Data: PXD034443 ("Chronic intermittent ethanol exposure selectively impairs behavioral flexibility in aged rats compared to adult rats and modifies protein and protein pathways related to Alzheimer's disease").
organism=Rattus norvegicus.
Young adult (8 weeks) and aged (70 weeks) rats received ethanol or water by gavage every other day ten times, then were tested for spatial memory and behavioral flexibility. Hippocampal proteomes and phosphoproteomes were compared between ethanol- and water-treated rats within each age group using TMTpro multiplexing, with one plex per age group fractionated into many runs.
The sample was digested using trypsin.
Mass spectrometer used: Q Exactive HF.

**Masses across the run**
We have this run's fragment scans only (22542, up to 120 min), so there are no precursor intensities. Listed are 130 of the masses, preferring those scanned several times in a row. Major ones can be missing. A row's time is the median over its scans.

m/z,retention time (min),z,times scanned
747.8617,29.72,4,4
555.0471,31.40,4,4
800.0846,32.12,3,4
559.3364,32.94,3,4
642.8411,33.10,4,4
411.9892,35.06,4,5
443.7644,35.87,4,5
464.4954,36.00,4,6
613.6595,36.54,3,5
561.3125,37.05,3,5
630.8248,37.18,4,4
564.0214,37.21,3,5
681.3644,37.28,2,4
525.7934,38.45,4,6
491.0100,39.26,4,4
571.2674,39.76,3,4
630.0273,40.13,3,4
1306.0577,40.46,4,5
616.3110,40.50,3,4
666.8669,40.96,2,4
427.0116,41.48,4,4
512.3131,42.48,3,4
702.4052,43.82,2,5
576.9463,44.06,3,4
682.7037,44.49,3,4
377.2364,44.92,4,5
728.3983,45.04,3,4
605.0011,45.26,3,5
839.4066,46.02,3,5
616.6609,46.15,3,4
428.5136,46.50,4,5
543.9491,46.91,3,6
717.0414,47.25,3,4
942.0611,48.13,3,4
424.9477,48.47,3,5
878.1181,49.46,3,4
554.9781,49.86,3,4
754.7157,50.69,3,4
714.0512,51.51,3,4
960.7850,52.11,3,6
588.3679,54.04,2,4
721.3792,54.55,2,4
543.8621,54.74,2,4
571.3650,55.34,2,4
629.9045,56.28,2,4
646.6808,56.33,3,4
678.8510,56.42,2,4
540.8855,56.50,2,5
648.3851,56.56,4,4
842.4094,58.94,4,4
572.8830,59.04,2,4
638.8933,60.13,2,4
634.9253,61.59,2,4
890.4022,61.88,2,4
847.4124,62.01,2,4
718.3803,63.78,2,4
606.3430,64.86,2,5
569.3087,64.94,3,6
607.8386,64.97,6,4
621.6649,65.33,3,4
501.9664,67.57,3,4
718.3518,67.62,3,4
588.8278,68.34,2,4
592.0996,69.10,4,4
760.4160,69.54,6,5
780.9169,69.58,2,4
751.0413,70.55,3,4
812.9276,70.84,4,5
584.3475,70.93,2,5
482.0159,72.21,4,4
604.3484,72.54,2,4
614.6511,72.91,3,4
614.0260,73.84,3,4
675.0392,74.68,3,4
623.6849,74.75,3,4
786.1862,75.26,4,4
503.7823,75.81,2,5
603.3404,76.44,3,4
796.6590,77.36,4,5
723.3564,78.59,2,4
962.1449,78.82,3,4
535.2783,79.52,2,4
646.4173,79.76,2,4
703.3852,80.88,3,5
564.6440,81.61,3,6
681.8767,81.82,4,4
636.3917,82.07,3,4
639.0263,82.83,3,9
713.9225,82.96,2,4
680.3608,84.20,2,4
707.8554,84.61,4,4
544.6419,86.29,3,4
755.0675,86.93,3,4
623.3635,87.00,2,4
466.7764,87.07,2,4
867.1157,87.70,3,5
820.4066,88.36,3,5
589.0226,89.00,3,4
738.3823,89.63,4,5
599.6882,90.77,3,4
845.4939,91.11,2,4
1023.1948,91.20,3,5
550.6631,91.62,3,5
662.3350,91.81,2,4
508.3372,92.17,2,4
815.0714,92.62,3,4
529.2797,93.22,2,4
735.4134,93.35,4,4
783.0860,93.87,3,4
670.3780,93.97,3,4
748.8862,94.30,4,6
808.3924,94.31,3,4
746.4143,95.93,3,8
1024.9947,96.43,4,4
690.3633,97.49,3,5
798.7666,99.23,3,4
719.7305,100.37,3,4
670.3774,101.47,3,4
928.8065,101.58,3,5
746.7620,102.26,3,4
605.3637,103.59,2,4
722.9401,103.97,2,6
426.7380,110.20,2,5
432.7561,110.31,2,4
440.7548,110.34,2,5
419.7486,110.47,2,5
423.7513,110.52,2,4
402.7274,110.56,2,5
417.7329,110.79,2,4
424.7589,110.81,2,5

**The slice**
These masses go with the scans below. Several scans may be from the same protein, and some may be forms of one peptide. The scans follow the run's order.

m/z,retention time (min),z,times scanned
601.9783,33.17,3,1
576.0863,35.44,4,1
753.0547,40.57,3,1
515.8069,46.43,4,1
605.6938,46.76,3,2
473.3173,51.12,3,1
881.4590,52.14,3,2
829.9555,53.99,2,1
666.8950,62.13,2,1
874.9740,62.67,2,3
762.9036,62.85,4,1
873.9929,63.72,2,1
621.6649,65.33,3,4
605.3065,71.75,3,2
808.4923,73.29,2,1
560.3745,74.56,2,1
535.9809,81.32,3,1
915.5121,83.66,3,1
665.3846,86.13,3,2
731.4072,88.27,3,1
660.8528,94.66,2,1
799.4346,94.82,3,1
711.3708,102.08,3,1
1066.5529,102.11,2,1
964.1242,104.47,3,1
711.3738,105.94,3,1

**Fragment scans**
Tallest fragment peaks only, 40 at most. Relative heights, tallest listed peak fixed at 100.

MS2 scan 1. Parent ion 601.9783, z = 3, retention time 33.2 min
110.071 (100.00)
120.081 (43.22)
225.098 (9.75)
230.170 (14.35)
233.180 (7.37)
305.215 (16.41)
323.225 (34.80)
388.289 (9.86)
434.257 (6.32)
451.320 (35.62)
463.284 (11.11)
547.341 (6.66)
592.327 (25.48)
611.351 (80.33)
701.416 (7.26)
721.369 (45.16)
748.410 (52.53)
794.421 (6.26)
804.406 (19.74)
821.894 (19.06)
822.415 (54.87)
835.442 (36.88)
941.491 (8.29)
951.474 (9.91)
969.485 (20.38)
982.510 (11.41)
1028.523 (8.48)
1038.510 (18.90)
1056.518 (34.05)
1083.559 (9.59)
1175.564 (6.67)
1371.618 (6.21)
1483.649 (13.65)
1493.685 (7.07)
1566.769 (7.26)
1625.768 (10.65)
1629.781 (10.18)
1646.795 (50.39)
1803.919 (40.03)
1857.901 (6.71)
Ion assignments: 451.320 y1 +K(tmtpro) | 611.351 y2 +C(cam) | 748.410 y3 +H | 835.442 y4 +S | 982.510 y5 +F | 1083.559 y6 +T | 463.284 b2 +(tmtpro)-SA | 592.327 b3 +E | 721.369 b4 +E | 822.415 b5 +T | 969.485 b6 +F | 1056.518 b7 +S | 804.406 b5-H2O | 951.474 b6-H2O | 1038.510 b7-H2O | 1175.564 b8-H2O | 794.421 a5 | 941.491 a6 | 1028.523 a7 | 1803.919 precursor | 225.098 internal SH | 110.071 imm. H | 120.081 imm. F | 305.215 intact tag
ID: (tmtpro)-SAEETFSHC(cam)K(tmtpro)
Probability correct: 99%
Next best: -
Source protein: Protein arginine N-methyltransferase 3 (Prmt3, O70467)

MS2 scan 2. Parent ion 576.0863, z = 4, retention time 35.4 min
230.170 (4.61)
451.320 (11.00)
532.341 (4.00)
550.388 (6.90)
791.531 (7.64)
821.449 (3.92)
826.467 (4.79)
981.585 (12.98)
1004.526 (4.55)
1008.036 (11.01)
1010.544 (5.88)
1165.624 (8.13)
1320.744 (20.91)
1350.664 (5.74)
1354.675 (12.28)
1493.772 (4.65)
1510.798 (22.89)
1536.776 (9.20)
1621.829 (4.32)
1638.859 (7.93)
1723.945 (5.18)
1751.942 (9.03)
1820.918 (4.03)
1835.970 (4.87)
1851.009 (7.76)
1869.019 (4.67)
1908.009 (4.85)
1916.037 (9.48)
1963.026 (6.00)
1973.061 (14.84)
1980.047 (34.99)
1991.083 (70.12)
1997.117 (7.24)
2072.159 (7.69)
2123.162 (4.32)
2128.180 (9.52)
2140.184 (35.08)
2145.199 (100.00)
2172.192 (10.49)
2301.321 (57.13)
Ion assignments: 451.320 y1 +K(tmtpro) | 550.388 y2 +V | 791.531 y4 +QL | 1320.744 y8 | 981.585 b3 +(tmtpro)-EK(tmtpro)D | 1510.798 b7 | 1638.859 b8 +Q | 1751.942 b9 +L | 1851.009 b10 +V | 1493.772 b7-NH3 | 1621.829 b8-NH3 | 1723.945 a9 | 2301.321 precursor
ID: (tmtpro)-EK(tmtpro)DEREDQLVK(tmtpro)
Probability correct: 99%
Next best: -
Source protein: CAP-Gly domain-containing linker protein 1 (Clip1, Q9JK25)

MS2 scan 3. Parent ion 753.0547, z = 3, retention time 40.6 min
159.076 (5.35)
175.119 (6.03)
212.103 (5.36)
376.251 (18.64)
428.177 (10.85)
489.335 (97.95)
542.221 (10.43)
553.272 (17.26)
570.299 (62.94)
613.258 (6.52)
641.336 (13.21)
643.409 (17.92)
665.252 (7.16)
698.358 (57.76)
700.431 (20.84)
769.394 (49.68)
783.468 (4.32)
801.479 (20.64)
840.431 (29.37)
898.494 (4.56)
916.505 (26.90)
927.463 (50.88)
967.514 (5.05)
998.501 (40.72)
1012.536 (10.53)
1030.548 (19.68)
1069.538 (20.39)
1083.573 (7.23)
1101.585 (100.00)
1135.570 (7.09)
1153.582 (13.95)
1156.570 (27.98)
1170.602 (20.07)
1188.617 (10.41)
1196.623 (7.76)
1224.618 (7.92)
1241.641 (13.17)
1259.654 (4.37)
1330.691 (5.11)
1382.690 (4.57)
Ion assignments: 175.119 y1 +R | 570.299 y5 | 641.336 y6 +A | 698.358 y7 +G | 769.394 y8 +A | 840.431 y9 +A | 927.463 y10 +S | 998.501 y11 +A | 1069.538 y12 +A | 1156.570 y13 +S | 376.251 b1 +(tmtpro)-A | 489.335 b2 +L | 643.409 b4 +PG | 700.431 b5 +G | 801.479 b6 +T | 916.505 b7 +D | 1030.548 b8 +N | 1101.585 b9 +A | 1188.617 b10 +S | 1259.654 b11 +A | 1330.691 b12 +A | 553.272 y5-NH3 | 783.468 b6-H2O | 898.494 b7-H2O | 1012.536 b8-H2O | 1083.573 b9-H2O | 1170.602 b10-H2O | 1241.641 b11-H2O | 159.076 internal GT | 212.103 internal PGG | 428.177 internal PGGTD | 542.221 internal PGGTDN
ID: (tmtpro)-ALPGGTDNASAASAAGAP(ox)GPQR
Probability correct: 65%
Next best: anything else, probability 35%
Source protein: Neuronal pentraxin receptor (Nptxr, O35764), if the peptide is right

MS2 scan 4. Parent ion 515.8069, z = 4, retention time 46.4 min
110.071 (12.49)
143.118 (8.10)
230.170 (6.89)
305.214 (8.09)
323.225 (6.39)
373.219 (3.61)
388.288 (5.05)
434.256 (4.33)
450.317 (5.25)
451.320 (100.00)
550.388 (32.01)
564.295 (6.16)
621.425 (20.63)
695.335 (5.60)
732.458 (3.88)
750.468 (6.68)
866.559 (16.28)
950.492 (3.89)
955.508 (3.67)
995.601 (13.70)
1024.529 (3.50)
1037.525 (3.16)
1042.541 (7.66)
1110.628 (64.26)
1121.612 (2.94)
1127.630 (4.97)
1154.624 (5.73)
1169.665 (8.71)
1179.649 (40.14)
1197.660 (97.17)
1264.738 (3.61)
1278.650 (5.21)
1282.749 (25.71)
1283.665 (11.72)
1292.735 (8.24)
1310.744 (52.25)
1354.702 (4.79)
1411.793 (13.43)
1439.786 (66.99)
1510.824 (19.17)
Ion assignments: 451.320 y1 +K(tmtpro) | 550.388 y2 +V | 621.425 y3 +A | 750.468 y4 +E | 434.256 b1 +(tmtpro)-E | 866.559 b2 +K(tmtpro) | 995.601 b3 +E | 1110.628 b4 +D | 1197.660 b5 +S | 1310.744 b6 +L | 1439.786 b7 +E | 1510.824 b8 +A | 732.458 y4-H2O | 1179.649 b5-H2O | 1292.735 b6-H2O | 1169.665 a5 | 1282.749 a6 | 1411.793 a7 | 305.214 intact tag
ID: (tmtpro)-EK(tmtpro)EDSLEAVK(tmtpro)
Probability correct: 99%
Next best: -
Source protein: CAP-Gly domain-containing linker protein 1 (Clip1, Q9JK25)

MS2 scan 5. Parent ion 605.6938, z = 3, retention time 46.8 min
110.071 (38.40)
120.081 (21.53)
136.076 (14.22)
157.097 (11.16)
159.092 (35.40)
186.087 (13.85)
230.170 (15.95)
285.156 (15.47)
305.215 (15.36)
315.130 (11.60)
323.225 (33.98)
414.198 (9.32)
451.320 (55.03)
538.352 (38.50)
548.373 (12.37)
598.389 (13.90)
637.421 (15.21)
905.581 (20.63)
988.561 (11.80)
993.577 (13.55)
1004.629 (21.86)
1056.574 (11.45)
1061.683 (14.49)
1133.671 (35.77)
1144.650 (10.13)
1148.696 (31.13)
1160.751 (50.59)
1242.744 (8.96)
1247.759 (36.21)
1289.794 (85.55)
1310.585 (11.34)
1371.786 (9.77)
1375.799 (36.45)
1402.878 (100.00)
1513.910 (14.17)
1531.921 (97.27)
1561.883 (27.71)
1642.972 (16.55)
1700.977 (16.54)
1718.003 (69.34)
Ion assignments: -
ID: no peptide assigned

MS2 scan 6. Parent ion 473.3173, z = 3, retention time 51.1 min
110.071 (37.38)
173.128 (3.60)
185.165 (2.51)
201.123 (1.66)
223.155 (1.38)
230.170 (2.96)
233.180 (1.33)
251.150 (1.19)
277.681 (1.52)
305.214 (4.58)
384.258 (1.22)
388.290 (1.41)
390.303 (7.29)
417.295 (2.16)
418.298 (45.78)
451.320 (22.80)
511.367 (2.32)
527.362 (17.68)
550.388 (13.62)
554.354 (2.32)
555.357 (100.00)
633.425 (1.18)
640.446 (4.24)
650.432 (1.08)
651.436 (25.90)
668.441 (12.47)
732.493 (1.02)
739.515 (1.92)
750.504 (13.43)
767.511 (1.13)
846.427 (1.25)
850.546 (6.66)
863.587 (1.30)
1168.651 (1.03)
Ion assignments: 451.320 y1 +K(tmtpro) | 550.388 y2 +V | 651.436 y3 +T | 750.504 y4 +V | 863.587 y5 +I | 418.298 b1 +(tmtpro)-I | 555.357 b2 +H | 668.441 b3 +I | 767.511 b4 +V | 384.258 b4 2+ | 633.425 y3-H2O | 732.493 y4-H2O | 650.432 b3-H2O | 850.546 b5-H2O | 390.303 a1 | 527.362 a2 | 640.446 a3 | 739.515 a4 | 173.128 internal VT-CO | 201.123 internal VT | 223.155 internal HI-CO | 251.150 internal HI | 110.071 imm. H | 305.214 intact tag
ID: (tmtpro)-IHIVTVK(tmtpro)
Probability correct: 99%
Next best: -
Source protein: Rieske domain-containing protein (Rfesd, A6I4F6)

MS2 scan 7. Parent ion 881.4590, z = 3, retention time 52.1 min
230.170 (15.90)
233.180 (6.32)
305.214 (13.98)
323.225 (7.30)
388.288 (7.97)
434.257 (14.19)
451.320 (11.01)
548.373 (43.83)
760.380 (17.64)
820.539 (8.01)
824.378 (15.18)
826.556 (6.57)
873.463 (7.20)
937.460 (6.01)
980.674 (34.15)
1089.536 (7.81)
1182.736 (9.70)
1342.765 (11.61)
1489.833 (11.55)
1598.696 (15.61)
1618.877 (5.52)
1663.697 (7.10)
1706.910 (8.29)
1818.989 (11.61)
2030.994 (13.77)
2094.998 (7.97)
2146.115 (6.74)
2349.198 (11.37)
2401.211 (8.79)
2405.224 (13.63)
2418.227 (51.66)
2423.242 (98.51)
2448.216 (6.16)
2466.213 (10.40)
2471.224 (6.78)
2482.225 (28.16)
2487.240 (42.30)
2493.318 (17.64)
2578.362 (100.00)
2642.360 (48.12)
Ion assignments: 451.320 y1 +K(tmtpro) | 548.373 y2 +P | 980.674 y3 +K(tmtpro) | 1182.736 y5 +SD | 1342.765 y6 +C(cam) | 1489.833 y7 +F | 1618.877 y8 +E | 1818.989 y10 +LS | 434.257 b1 +(tmtpro)-E | 824.378 b4 +M(ox)QD | 937.460 b5 +L | 2094.998 b12 | 760.380 b4-CH4SO | 873.463 b5-CH4SO | 1089.536 b7-CH4SO | 1598.696 b11-CH4SO | 2030.994 b12-CH4SO | 2642.360 precursor | 305.214 intact tag
ID: (tmtpro)-EM(ox)QDLSEFC(cam)SDK(tmtpro)PK(tmtpro)
Probability correct: 99%
Next best: -
Source protein: PAT complex subunit CCDC47 (Ccdc47, Q5U2X6)

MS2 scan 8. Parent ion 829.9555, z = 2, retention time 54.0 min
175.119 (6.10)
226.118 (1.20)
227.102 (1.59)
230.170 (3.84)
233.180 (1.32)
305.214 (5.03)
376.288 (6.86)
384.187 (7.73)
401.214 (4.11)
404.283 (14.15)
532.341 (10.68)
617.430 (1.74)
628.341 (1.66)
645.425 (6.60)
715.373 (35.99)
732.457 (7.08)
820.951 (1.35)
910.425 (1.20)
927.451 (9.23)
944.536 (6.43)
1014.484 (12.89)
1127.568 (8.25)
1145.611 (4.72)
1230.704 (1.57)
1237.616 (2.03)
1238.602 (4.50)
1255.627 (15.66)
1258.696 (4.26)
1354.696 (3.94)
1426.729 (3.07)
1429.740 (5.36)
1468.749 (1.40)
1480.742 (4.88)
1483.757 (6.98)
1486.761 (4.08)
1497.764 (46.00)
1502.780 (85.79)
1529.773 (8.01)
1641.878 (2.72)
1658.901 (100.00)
Ion assignments: 175.119 y1 +R | 401.214 y3 +PE | 628.341 y6 +GGL | 715.373 y7 +S | 927.451 y9 +PD | 1014.484 y10 +S | 1127.568 y11 +I | 1255.627 y12 +Q | 404.283 b1 +(tmtpro)-V | 532.341 b2 +Q | 645.425 b3 +I | 732.457 b4 +S | 944.536 b6 +PD | 1145.611 b9 +SGG | 1258.696 b10 +L | 384.187 y3-NH3 | 910.425 y9-NH3 | 1237.616 y12-H2O | 1238.602 y12-NH3 | 376.288 a1 | 617.430 a3 | 1230.704 a10 | 820.951 precursor-H2O 2+ | 1658.901 precursor | 305.214 intact tag
ID: (tmtpro)-VQISPDSGGLPER
Probability correct: 99%
Next best: -
Source protein: Far upstream element-binding protein 2 (Khsrp, Q99PF5)

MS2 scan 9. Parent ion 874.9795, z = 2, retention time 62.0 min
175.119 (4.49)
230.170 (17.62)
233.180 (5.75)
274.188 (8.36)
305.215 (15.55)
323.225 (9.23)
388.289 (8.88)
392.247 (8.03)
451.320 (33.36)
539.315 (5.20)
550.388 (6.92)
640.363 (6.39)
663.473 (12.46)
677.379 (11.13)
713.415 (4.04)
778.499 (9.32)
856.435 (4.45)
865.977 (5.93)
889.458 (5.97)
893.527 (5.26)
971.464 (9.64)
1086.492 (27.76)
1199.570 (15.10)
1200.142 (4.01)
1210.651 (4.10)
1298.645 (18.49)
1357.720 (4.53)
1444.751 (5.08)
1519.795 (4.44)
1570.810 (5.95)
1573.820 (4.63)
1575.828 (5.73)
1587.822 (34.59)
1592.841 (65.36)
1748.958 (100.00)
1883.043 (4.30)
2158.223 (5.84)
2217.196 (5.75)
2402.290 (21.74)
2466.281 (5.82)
Ion assignments: 451.320 y1 +K(tmtpro) | 550.388 y2 +V | 663.473 y3 +L | 778.499 y4 +D | 893.527 y5 +D | 1210.651 y8 +TSE | 1357.720 y9 +F | 392.247 b1 +(tmtpro)-S | 539.315 b2 +F | 640.363 b3 +T | 856.435 b5 +SE | 971.464 b6 +D | 1086.492 b7 +D | 1199.570 b8 +L | 1298.645 b9 +V | 865.977 precursor-H2O 2+ | 1748.958 precursor | 305.215 intact tag
ID: (tmtpro)-SFTSEDDLVK(tmtpro)
Probability correct: 99%
Next best: -
Source protein: a variant or close relative of AP-3 complex subunit beta (Ap3b2, A0ABK0LE23)

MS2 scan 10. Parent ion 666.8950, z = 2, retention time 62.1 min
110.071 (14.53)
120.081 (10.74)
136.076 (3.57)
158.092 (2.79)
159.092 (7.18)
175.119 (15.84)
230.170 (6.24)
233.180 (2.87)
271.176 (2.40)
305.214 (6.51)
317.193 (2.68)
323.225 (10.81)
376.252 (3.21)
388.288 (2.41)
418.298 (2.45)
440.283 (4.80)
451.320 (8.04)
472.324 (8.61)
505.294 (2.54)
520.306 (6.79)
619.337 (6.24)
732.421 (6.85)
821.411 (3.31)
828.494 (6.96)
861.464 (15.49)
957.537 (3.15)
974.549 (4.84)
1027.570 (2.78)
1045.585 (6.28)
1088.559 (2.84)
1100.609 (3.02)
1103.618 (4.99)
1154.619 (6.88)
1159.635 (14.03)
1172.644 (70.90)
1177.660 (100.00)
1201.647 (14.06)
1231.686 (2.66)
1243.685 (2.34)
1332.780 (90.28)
Ion assignments: 175.119 y1 +R | 472.324 y4 +LAI | 828.494 y7 +NLE | 957.537 y8 +E | 376.252 b1 +(tmtpro)-A | 505.294 b2 +E | 619.337 b3 +N | 732.421 b4 +L | 861.464 b5 +E | 974.549 b6 +L | 1045.585 b7 +A | 158.092 y1-NH3 | 271.176 y2-NH3 | 1027.570 b7-H2O | 1332.780 precursor | 305.214 intact tag
ID: (tmtpro)-AENLELAIR
Probability correct: 99%
Next best: -
Source protein: Paladin (Pald1, D3ZCT5)

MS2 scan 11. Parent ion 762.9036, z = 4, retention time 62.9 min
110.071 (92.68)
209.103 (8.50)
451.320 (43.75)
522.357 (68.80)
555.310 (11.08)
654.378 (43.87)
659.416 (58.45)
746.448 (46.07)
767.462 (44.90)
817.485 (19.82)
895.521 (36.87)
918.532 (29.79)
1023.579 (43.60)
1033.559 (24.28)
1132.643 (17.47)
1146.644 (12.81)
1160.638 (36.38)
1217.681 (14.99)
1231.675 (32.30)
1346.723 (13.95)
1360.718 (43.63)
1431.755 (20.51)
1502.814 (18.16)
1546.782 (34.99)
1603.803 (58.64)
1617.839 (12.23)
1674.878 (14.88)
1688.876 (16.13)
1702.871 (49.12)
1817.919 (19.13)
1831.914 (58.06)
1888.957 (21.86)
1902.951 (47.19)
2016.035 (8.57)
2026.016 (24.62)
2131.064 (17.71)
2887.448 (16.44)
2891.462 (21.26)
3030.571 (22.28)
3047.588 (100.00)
Ion assignments: 451.320 y1 +K(tmtpro) | 522.357 y2 +A | 659.416 y3 +H | 746.448 y4 +S | 817.485 y5 +A | 918.532 y6 +T | 1033.559 y7 +D | 1146.644 y8 +L | 1217.681 y9 +A | 1346.723 y10 +E | 1502.814 y12 +GV | 1617.839 y13 +D | 1688.876 y14 +A | 1817.919 y15 +E | 1888.957 y16 +A | 2026.016 y17 +H | 555.310 b2 +(tmtpro)-YS | 654.378 b3 +V | 767.462 b4 +L | 895.521 b5 +Q | 1023.579 b6 +Q | 1160.638 b7 +H | 1231.675 b8 +A | 1360.718 b9 +E | 1431.755 b10 +A | 1546.782 b11 +D | 1603.803 b12 +G | 1702.871 b13 +V | 1831.914 b14 +E | 1902.951 b15 +A | 2016.035 b16 +L | 2131.064 b17 +D | 1132.643 a7 | 1674.878 a13 | 209.103 internal HA | 110.071 imm. H
ID: (tmtpro)-YSVLQQHAEADGVEALDTASHAK(tmtpro)
Probability correct: 99%
Next best: -
Source protein: Sortilin (Sort1, O54861)

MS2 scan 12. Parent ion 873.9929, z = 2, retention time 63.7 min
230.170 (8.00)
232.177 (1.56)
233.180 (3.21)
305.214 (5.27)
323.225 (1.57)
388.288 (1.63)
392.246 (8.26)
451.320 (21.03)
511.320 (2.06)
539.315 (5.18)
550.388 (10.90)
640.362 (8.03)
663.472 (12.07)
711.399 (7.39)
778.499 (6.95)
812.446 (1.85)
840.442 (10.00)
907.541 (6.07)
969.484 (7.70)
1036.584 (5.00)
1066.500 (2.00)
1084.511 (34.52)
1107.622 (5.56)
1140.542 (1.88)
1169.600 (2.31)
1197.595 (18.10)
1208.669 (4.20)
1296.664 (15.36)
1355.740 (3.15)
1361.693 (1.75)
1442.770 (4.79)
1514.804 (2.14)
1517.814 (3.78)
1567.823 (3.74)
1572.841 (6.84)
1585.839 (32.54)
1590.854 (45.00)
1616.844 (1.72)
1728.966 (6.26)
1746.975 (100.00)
Ion assignments: 451.320 y1 +K(tmtpro) | 550.388 y2 +V | 663.472 y3 +I | 778.499 y4 +D | 907.541 y5 +E | 1036.584 y6 +E | 1107.622 y7 +A | 1208.669 y8 +T | 1355.740 y9 +F | 392.246 b1 +(tmtpro)-S | 539.315 b2 +F | 640.362 b3 +T | 711.399 b4 +A | 840.442 b5 +E | 969.484 b6 +E | 1084.511 b7 +D | 1197.595 b8 +I | 1296.664 b9 +V | 1066.500 b7-H2O | 511.320 a2 | 812.446 a5 | 1169.600 a8 | 1746.975 precursor | 305.214 intact tag
ID: (tmtpro)-SFTAEEDIVK(tmtpro)
Probability correct: 99%
Next best: -
Source protein: AP-3 complex subunit beta (Ap3b2, A0ABK0LE23)

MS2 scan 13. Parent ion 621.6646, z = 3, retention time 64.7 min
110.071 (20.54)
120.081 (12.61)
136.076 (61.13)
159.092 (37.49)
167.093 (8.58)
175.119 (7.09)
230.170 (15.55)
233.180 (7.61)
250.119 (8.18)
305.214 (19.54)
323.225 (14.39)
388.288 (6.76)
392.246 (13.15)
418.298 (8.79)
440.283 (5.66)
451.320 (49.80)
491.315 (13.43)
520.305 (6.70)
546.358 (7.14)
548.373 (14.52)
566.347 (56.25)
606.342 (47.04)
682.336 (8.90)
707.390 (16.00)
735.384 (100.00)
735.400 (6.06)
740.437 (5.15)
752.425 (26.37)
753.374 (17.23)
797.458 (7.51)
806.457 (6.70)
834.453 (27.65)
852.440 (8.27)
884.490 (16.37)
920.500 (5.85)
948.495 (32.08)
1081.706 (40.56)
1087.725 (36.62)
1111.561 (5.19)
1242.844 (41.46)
Ion assignments: 451.320 y1 +K(tmtpro) | 566.347 y2 +D | 752.425 y3 +W | 392.246 b1 +(tmtpro)-S | 491.315 b2 +V | 606.342 b3 +D | 735.384 b4 +E | 834.453 b5 +V | 948.495 b6 +N | 1111.561 b7 +Y | 735.400 y3-NH3 | 707.390 a4 | 806.457 a5 | 920.500 a6 | 136.076 imm. Y | 159.092 imm. W | 305.214 intact tag
ID: (tmtpro)-SVDEVNYWDK(tmtpro)
Probability correct: 99%
Next best: -
Source protein: 2-oxoisovalerate dehydrogenase subunit alpha, mitochondrial (Bckdha, P11960)

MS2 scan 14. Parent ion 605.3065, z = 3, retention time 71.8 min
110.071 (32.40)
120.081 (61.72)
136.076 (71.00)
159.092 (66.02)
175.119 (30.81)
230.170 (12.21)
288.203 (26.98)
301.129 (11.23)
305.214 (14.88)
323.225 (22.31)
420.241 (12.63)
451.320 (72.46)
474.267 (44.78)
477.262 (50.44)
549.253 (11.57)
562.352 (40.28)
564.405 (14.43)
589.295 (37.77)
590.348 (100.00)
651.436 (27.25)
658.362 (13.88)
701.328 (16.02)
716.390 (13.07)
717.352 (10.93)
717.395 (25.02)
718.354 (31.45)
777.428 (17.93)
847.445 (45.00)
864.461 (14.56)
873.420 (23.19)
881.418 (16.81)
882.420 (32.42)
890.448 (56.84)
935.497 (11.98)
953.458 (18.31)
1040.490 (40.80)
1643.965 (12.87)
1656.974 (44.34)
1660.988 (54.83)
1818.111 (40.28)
Ion assignments: 175.119 y1 +R | 288.203 y2 +L | 474.267 y4 +GE | 589.295 y5 +D | 717.352 y6 +Q | 420.241 b1 +(tmtpro)-D | 477.262 b2 +G | 590.348 b3 +L | 562.352 a3 | 136.076 imm. Y | 159.092 imm. W | 305.214 intact tag
ID: (tmtpro)-DGLWSAYQDGELR
Probability correct: 99%
Next best: -
Source protein: Neuronal pentraxin receptor (Nptxr, O35764)

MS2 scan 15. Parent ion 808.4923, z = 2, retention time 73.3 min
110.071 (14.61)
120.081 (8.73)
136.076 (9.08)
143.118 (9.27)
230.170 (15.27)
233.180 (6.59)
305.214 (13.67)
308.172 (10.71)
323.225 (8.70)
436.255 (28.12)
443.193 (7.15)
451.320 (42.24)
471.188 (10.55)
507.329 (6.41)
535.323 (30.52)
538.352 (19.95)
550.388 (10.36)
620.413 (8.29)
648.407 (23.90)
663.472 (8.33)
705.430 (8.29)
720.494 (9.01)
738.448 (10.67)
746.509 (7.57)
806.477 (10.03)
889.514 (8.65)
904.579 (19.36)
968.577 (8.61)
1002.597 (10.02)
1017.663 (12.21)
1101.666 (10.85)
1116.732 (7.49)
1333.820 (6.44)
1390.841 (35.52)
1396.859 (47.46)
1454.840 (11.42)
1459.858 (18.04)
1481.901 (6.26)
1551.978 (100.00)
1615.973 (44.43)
Ion assignments: 451.320 y1 +K(tmtpro) | 550.388 y2 +V | 663.472 y3 +L | 968.577 y6 +GTM(ox) | 436.255 b1 +(tmtpro)-M | 535.323 b2 +V | 648.407 b3 +I | 705.430 b4 +G | 806.477 b5 +T | 746.509 y4-CH4SO | 904.579 y6-CH4SO | 1017.663 y7-CH4SO | 1116.732 y8-CH4SO | 889.514 b6-CH4SO | 1002.597 b7-CH4SO | 1101.666 b8-CH4SO | 507.329 a2 | 620.413 a3 | 1615.973 precursor | 305.214 intact tag
ID: (tmtpro)-MVIGTM(ox)LVK(tmtpro)
Probability correct: 99%
Next best: -
Source protein: AP-3 complex subunit beta (Ap3b2, A0ABK0LE23)

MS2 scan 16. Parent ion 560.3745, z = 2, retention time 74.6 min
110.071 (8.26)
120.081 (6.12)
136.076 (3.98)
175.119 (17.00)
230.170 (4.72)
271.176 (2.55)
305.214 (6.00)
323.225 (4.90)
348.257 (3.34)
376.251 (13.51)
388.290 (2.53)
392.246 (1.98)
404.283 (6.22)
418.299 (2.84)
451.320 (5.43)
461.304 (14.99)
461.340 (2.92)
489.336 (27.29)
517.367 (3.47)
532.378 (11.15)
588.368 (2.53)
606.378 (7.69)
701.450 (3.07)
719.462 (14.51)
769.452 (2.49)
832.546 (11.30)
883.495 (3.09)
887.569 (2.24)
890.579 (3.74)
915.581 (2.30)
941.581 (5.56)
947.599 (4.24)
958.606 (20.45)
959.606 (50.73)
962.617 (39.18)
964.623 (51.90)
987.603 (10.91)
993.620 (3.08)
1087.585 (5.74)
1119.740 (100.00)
Ion assignments: 175.119 y1 +R | 392.246 b1 +(tmtpro)-S | 606.378 b3 +LT | 719.462 b4 +L | 832.546 b5 +L | 271.176 y2-NH3 | 588.368 b3-H2O | 701.450 b4-H2O | 1119.740 precursor | 305.214 intact tag
ID: (tmtpro)-SLTLLIR
Probability correct: 75%
Next best: (tmtpro)-SITLILR, probability 15%
Source protein: Sorting nexin 14 (Snx14, A0A8I6AT69)

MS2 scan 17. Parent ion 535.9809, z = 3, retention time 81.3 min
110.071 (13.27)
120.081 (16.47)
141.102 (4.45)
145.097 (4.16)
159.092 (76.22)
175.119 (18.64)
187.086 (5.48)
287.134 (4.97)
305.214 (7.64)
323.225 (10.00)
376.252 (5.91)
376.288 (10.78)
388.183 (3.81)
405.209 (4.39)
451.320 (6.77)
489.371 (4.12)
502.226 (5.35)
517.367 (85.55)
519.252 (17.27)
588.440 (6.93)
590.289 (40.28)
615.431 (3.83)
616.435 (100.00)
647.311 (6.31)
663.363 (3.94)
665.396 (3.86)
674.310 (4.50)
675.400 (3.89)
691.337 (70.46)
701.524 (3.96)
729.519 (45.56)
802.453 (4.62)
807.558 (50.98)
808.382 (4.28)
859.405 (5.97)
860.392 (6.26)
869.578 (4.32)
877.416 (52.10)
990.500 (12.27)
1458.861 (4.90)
Ion assignments: 175.119 y1 +R | 405.209 y3 +TE | 519.252 y4 +N | 590.289 y5 +A | 691.337 y6 +T | 877.416 y7 +W | 990.500 y8 +L | 517.367 b2 +(tmtpro)-VI | 616.435 b3 +V | 729.519 b4 +L | 287.134 y2-NH3 | 388.183 y3-NH3 | 502.226 y4-NH3 | 674.310 y6-NH3 | 859.405 y7-H2O | 860.392 y7-NH3 | 376.288 a1 | 489.371 a2 | 588.440 a3 | 701.524 a4 | 159.092 imm. W | 305.214 intact tag
ID: (tmtpro)-VIVLWTANTER
Probability correct: 99%
Next best: -
Source protein: Inositol-3-phosphate synthase 1 (Isyna1, Q6AYK3)

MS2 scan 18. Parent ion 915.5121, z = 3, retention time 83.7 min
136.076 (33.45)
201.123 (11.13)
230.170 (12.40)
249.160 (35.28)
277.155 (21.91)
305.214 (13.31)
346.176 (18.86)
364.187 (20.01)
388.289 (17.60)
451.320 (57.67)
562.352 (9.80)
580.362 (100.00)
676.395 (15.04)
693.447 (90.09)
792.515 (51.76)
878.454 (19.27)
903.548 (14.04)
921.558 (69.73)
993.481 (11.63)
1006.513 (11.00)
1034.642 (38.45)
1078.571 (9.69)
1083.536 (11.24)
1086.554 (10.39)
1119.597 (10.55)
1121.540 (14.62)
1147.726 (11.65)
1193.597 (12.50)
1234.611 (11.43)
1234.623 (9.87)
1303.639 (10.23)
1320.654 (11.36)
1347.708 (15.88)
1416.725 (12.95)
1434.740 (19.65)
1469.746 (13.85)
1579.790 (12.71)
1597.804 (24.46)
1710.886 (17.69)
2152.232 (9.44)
Ion assignments: 451.320 y1 +K(tmtpro) | 580.362 y2 +E | 693.447 y3 +I | 792.515 y4 +V | 921.558 y5 +E | 1034.642 y6 +I | 1147.726 y7 +L | 277.155 b2 +LY | 364.187 b3 +S | 1469.746 b10 | 1597.804 b11 +Q | 1710.886 b12 +L | 562.352 y2-H2O | 903.548 y5-H2O | 346.176 b3-H2O | 1579.790 b11-H2O | 249.160 a2 | 201.123 internal SL | 676.395 internal DQK(tmtpro) | 136.076 imm. Y | 305.214 intact tag
ID: LYSLDSDQK(tmtpro)DQLIEVIEK(tmtpro)
Probability correct: 99%
Next best: -
Source protein: AP-3 complex subunit beta (Ap3b2, A0ABK0LE23)

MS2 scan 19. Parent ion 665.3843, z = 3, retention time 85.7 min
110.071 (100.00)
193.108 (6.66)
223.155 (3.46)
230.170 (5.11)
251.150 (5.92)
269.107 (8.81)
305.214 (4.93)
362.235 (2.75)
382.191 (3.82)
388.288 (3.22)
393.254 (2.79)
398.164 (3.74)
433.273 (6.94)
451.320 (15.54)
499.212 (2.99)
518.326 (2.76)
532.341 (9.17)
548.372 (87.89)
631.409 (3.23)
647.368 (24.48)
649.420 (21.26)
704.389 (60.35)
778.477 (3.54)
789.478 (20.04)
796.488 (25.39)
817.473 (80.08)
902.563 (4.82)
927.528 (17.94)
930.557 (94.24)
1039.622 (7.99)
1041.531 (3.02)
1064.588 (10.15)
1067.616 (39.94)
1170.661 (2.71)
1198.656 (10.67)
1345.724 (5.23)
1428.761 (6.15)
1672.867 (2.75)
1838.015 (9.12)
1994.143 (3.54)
Ion assignments: 451.320 y1 +K(tmtpro) | 548.372 y2 +P | 649.420 y3 +T | 796.488 y4 +F | 927.528 y5 +M | 1064.588 y6 +H | 362.235 b1 +(tmtpro)-G | 433.273 b2 +A | 532.341 b3 +V | 647.368 b4 +D | 704.389 b5 +G | 817.473 b6 +I | 930.557 b7 +L | 1067.616 b8 +H | 1198.656 b9 +M | 1345.724 b10 +F | 631.409 y3-H2O | 778.477 y4-H2O | 1428.761 b11-H2O | 789.478 a6 | 902.563 a7 | 1039.622 a8 | 1170.661 a9 | 1994.143 precursor | 223.155 internal LH-CO | 251.150 internal LH | 269.107 internal HM | 382.191 internal LHM | 110.071 imm. H | 305.214 intact tag
ID: (tmtpro)-GAVDGILHMFTPK(tmtpro)
Probability correct: 99%
Next best: -
Source protein: Sodium-dependent neutral amino acid transporter SLC6A17 (Slc6a17, P31662)

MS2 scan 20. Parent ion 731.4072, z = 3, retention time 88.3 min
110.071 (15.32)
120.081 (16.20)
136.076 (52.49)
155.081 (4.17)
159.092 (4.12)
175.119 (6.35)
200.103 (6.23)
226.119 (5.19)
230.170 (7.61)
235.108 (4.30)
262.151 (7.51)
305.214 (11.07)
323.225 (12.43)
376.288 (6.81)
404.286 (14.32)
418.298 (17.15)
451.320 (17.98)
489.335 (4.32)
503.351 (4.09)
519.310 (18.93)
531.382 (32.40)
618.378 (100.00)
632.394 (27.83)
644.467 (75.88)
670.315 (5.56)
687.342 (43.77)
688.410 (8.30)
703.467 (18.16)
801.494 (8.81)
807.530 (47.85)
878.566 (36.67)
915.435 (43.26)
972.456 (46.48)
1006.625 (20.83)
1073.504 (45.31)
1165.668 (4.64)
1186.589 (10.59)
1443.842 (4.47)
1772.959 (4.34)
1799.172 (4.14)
Ion assignments: 175.119 y1 +R | 262.151 y2 +S | 687.342 y6 | 915.435 y8 +PM | 972.456 y9 +G | 1073.504 y10 +T | 1186.589 y11 +L | 418.298 b1 +(tmtpro)-L | 531.382 b2 +I | 644.467 b3 +I | 807.530 b4 +Y | 878.566 b5 +A | 1006.625 b6 +Q | 670.315 y6-NH3 | 155.081 internal GP | 200.103 internal AQ | 226.119 internal PQ | 235.108 internal YA | 136.076 imm. Y | 305.214 intact tag
ID: (tmtpro)-LIIYAQLTGPMPQAESR
Probability correct: 99%
Next best: -
Source protein: von Willebrand factor A domain-containing protein 5A (Vwa5a, Q75WE7)

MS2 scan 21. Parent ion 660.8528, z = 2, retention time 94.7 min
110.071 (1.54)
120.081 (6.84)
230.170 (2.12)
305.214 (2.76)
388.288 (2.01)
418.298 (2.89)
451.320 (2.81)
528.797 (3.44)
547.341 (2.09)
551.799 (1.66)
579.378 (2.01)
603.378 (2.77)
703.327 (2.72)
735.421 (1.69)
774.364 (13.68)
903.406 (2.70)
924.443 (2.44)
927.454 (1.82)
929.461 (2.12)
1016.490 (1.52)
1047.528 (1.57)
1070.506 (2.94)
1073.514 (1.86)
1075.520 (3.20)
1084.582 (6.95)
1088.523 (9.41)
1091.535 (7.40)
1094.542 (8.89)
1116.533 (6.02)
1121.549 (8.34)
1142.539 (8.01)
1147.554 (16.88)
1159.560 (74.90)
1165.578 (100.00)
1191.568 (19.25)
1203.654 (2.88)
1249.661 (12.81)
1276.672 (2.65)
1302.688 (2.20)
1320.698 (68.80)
Ion assignments: 703.327 y6 | 774.364 y7 +A | 903.406 y8 +E | 418.298 b1 +(tmtpro)-L | 547.341 b2 +E | 1084.582 b7 | 1320.698 precursor | 120.081 imm. F | 305.214 intact tag
ID: (tmtpro)-LEATITEFA and a sodium ion in place of a proton (+21.982 Da), position not fixed by the fragments
Probability correct: 40%
Next best: anything else, probability 60%
Source protein: Thioredoxin (Txn, P11232), if the peptide is right

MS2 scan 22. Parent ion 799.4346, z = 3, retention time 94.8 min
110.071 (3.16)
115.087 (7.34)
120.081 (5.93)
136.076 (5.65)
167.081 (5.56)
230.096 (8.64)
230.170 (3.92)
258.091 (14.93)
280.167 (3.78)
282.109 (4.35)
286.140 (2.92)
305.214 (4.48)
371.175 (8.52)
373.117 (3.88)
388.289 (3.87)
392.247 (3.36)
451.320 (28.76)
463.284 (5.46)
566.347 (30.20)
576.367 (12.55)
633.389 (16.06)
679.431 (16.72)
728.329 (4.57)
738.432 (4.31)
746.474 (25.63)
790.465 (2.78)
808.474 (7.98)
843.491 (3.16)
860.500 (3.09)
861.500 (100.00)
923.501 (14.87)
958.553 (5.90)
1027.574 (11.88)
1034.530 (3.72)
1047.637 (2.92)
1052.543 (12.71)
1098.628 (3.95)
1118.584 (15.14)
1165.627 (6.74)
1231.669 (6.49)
Ion assignments: 451.320 y1 +K(tmtpro) | 566.347 y2 +D | 679.431 y3 +L | 808.474 y4 +E | 923.501 y5 +D | 1052.543 y6 +E | 1165.627 y7 +L | 392.247 b1 +(tmtpro)-S | 463.284 b2 +A | 576.367 b3 +L | 633.389 b4 +G | 746.474 b5 +L | 861.500 b6 +D | 958.553 b7 +P | 1118.584 b8 +C(cam) | 1231.669 b9 +L | 790.465 y4-H2O | 1034.530 y6-H2O | 843.491 b6-H2O | 230.096 internal PC(cam)-CO | 258.091 internal PC(cam) | 286.140 internal GLD | 371.175 internal PC(cam)L | 373.117 internal DPC(cam) | 728.329 internal PC(cam)LLED | 305.214 intact tag
ID: (tmtpro)-SALGLDPC(cam)LLEDELDK(tmtpro)
Probability correct: 99%
Next best: -
Source protein: Sodium-dependent neutral amino acid transporter SLC6A17 (Slc6a17, P31662)

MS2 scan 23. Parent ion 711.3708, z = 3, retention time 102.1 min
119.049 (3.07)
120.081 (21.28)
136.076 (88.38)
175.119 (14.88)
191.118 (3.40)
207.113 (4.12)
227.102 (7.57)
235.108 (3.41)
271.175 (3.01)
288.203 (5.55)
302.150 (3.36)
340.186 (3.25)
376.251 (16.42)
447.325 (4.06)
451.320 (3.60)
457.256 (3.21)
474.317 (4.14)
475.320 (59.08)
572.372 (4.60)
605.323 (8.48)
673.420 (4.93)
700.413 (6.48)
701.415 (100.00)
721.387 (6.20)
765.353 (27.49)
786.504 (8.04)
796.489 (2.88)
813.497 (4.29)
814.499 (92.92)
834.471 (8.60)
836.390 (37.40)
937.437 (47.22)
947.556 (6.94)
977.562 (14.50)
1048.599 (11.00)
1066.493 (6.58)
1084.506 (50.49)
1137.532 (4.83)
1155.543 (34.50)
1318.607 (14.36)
Ion assignments: 175.119 y1 +R | 288.203 y2 +L | 605.323 y4 +MW | 765.353 y5 +C(cam) | 836.390 y6 +A | 937.437 y7 +T | 1084.506 y8 +F | 1155.543 y9 +A | 1318.607 y10 +Y | 376.251 b1 +(tmtpro)-A | 475.320 b2 +V | 572.372 b3 +P | 701.415 b4 +E | 814.499 b5 +L | 977.562 b6 +Y | 1048.599 b7 +A | 271.175 y2-NH3 | 457.256 y3-NH3 | 1066.493 y8-H2O | 1137.532 y9-H2O | 796.489 b5-H2O | 447.325 a2 | 673.420 a4 | 786.504 a5 | 207.113 internal YA-CO | 227.102 internal PE | 235.108 internal YA | 340.186 internal PEL | 120.081 imm. F | 136.076 imm. Y
ID: (tmtpro)-AVPELYAFTAC(cam)MWLR
Probability correct: 99%
Next best: -
Source protein: Neuronal pentraxin receptor (Nptxr, O35764)

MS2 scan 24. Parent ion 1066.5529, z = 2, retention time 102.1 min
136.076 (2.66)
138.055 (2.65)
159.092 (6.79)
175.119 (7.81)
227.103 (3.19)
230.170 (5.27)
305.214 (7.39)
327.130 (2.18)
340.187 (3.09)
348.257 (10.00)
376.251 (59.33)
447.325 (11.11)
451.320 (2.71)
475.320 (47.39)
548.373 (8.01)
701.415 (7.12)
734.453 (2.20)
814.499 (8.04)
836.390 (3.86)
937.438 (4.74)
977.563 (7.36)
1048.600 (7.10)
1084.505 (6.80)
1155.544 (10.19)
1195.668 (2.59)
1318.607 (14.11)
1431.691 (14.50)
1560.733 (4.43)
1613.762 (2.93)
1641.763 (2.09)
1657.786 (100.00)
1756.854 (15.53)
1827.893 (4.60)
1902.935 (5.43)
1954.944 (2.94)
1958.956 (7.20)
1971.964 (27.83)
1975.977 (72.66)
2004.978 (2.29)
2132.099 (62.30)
The same neutral mass as scan 23, in a different charge state and at about the same time. Shared peaks include that scan's b6, b7, y1, y6, y7, y8, y9 and y10.
Ion assignments: 175.119 y1 +R | 836.390 y6 | 937.438 y7 +T | 1084.505 y8 +F | 1155.544 y9 +A | 1318.607 y10 +Y | 1431.691 y11 +L | 1560.733 y12 +E | 1657.786 y13 +P | 1756.854 y14 +V | 376.251 b1 +(tmtpro)-A | 475.320 b2 +V | 701.415 b4 +PE | 814.499 b5 +L | 977.563 b6 +Y | 1048.600 b7 +A | 1195.668 b8 +F | 348.257 a1 | 447.325 a2 | 2132.099 precursor | 227.103 internal PE | 340.187 internal PEL | 136.076 imm. Y | 159.092 imm. W | 305.214 intact tag
ID: (tmtpro)-AVPELYAFTAC(cam)MWLR
Probability correct: 99%
Next best: -
Source protein: Neuronal pentraxin receptor (Nptxr, O35764)

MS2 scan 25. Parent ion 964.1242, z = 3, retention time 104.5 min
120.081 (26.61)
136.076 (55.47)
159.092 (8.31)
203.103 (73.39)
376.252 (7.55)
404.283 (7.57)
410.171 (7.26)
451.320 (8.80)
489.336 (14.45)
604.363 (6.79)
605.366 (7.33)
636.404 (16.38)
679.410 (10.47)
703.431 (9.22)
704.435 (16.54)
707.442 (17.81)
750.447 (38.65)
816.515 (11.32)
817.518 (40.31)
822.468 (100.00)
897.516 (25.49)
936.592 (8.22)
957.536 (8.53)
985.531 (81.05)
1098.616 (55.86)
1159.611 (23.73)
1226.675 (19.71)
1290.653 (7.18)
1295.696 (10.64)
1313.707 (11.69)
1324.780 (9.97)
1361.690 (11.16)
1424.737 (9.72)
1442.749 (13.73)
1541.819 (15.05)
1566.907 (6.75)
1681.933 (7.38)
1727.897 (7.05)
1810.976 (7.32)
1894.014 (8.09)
Ion assignments: 203.103 y2 +PS | 376.252 b1 +(tmtpro)-A | 489.336 b2 +L | 636.404 b3 +F | 707.442 b4 +A | 822.468 b5 +D | 985.531 b6 +Y | 1098.616 b7 +L | 1226.675 b8 +Q | 1313.707 b9 +S | 1442.749 b10 +E | 1541.819 b11 +V | 1727.897 b12 +W | 1295.696 b9-H2O | 1424.737 b10-H2O | 957.536 a6 | 120.081 imm. F | 136.076 imm. Y | 159.092 imm. W
ID: (tmtpro)-ALFADYLQSEVWDSEEGAEATAPS
Probability correct: 99%
Next best: -
Source protein: TBC1 domain family member 25 (Tbc1d25, B1WBS1)

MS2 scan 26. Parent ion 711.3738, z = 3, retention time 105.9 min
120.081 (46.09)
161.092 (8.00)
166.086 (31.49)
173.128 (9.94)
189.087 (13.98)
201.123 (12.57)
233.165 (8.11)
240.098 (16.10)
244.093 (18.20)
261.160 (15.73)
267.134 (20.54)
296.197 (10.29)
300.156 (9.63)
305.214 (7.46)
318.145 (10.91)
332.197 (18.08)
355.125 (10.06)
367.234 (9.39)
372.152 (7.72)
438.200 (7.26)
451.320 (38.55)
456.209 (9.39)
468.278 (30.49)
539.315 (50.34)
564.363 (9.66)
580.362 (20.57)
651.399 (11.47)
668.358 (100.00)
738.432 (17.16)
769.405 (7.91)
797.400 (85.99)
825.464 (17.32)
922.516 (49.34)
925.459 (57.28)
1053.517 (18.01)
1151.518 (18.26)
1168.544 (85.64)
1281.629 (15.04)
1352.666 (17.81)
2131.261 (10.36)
Ion assignments: 166.086 y1 +F | 267.134 y2 +T | 468.278 b1 +(tmtpro)-Y | 539.315 b2 +A | 668.358 b3 +E | 797.400 b4 +E | 925.459 b5 +Q | 1053.517 b6 +Q | 1168.544 b7 +D | 1281.629 b8 +L | 1352.666 b9 +A | 1151.518 b7-NH3 | 769.405 a4 | 161.092 internal ST-CO | 173.128 internal LS-CO | 189.087 internal ST | 201.123 internal LS | 244.093 internal QD | 300.156 internal DLA | 372.152 internal QQD | 120.081 imm. F | 305.214 intact tag
ID: (tmtpro)-YAEEQQDLALLSISTF
Probability correct: 99%
Next best: -
Source protein: AP-3 complex subunit beta (Ap3b2, A0ABK0LE23)

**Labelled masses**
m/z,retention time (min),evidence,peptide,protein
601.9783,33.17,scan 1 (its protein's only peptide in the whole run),(tmtpro)-SAEETFSHC(cam)K(tmtpro),Prmt3 (rests on one peptide)
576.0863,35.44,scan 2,(tmtpro)-EK(tmtpro)DEREDQLVK(tmtpro),Clip1
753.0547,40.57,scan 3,(tmtpro)-ALPGGTDNASAASAAGAP(ox)GPQR (uncertain),"Nptxr, if the peptide is right"
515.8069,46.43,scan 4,(tmtpro)-EK(tmtpro)EDSLEAVK(tmtpro),Clip1
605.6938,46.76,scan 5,unknown,-
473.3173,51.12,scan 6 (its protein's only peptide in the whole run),(tmtpro)-IHIVTVK(tmtpro),Rfesd (rests on one peptide)
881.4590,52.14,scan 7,(tmtpro)-EM(ox)QDLSEFC(cam)SDK(tmtpro)PK(tmtpro),Ccdc47
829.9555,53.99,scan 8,(tmtpro)-VQISPDSGGLPER,Khsrp
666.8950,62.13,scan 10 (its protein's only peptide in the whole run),(tmtpro)-AENLELAIR,Pald1 (rests on one peptide)
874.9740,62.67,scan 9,(tmtpro)-SFTSEDDLVK(tmtpro),a variant or close relative of Ap3b2
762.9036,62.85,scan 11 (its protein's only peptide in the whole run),(tmtpro)-YSVLQQHAEADGVEALDTASHAK(tmtpro),Sort1 (rests on one peptide)
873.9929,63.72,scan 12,(tmtpro)-SFTAEEDIVK(tmtpro),Ap3b2
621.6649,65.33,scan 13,(tmtpro)-SVDEVNYWDK(tmtpro),Bckdha
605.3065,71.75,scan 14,(tmtpro)-DGLWSAYQDGELR,Nptxr
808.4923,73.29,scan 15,(tmtpro)-MVIGTM(ox)LVK(tmtpro),Ap3b2
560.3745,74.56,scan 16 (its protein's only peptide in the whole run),(tmtpro)-SLTLLIR (I or L uncertain),Snx14 (rests on one peptide)
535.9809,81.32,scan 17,(tmtpro)-VIVLWTANTER,Isyna1
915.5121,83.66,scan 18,LYSLDSDQK(tmtpro)DQLIEVIEK(tmtpro),Ap3b2
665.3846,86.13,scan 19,(tmtpro)-GAVDGILHMFTPK(tmtpro),Slc6a17
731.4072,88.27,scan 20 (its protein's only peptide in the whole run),(tmtpro)-LIIYAQLTGPMPQAESR,Vwa5a (rests on one peptide)
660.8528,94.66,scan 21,"(tmtpro)-LEATITEFA and a sodium ion in place of a proton (+21.982 Da), position not fixed by the fragments (only a guess)","Txn, if the peptide is right"
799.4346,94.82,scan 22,(tmtpro)-SALGLDPC(cam)LLEDELDK(tmtpro),Slc6a17
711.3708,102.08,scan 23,(tmtpro)-AVPELYAFTAC(cam)MWLR,Nptxr
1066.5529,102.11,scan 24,(tmtpro)-AVPELYAFTAC(cam)MWLR,Nptxr
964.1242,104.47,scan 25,(tmtpro)-ALFADYLQSEVWDSEEGAEATAPS,Tbc1d25
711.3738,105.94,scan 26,(tmtpro)-YAEEQQDLALLSISTF,Ap3b2

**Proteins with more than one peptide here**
- Scans 2 and 4: 2 peptides of CAP-Gly domain-containing linker protein 1 (Clip1, Q9JK25). These scans cover residues 693-702 and 784-794 of its 1320 residues.
- Scans 9, 12, 15, 18 and 26: 5 peptides of AP-3 complex subunit beta (Ap3b2, A0ABK0LE23) or of its close relatives.
- Scans 14, 23 and 24: 2 peptides of Neuronal pentraxin receptor (Nptxr, O35764). These scans cover residues 306-320 and 384-396 of its 494 residues. Scan 3 may belong here too.
- Scans 19 and 22: 2 peptides of Sodium-dependent neutral amino acid transporter SLC6A17 (Slc6a17, P31662). These scans cover residues 276-288 and 418-433 of its 727 residues.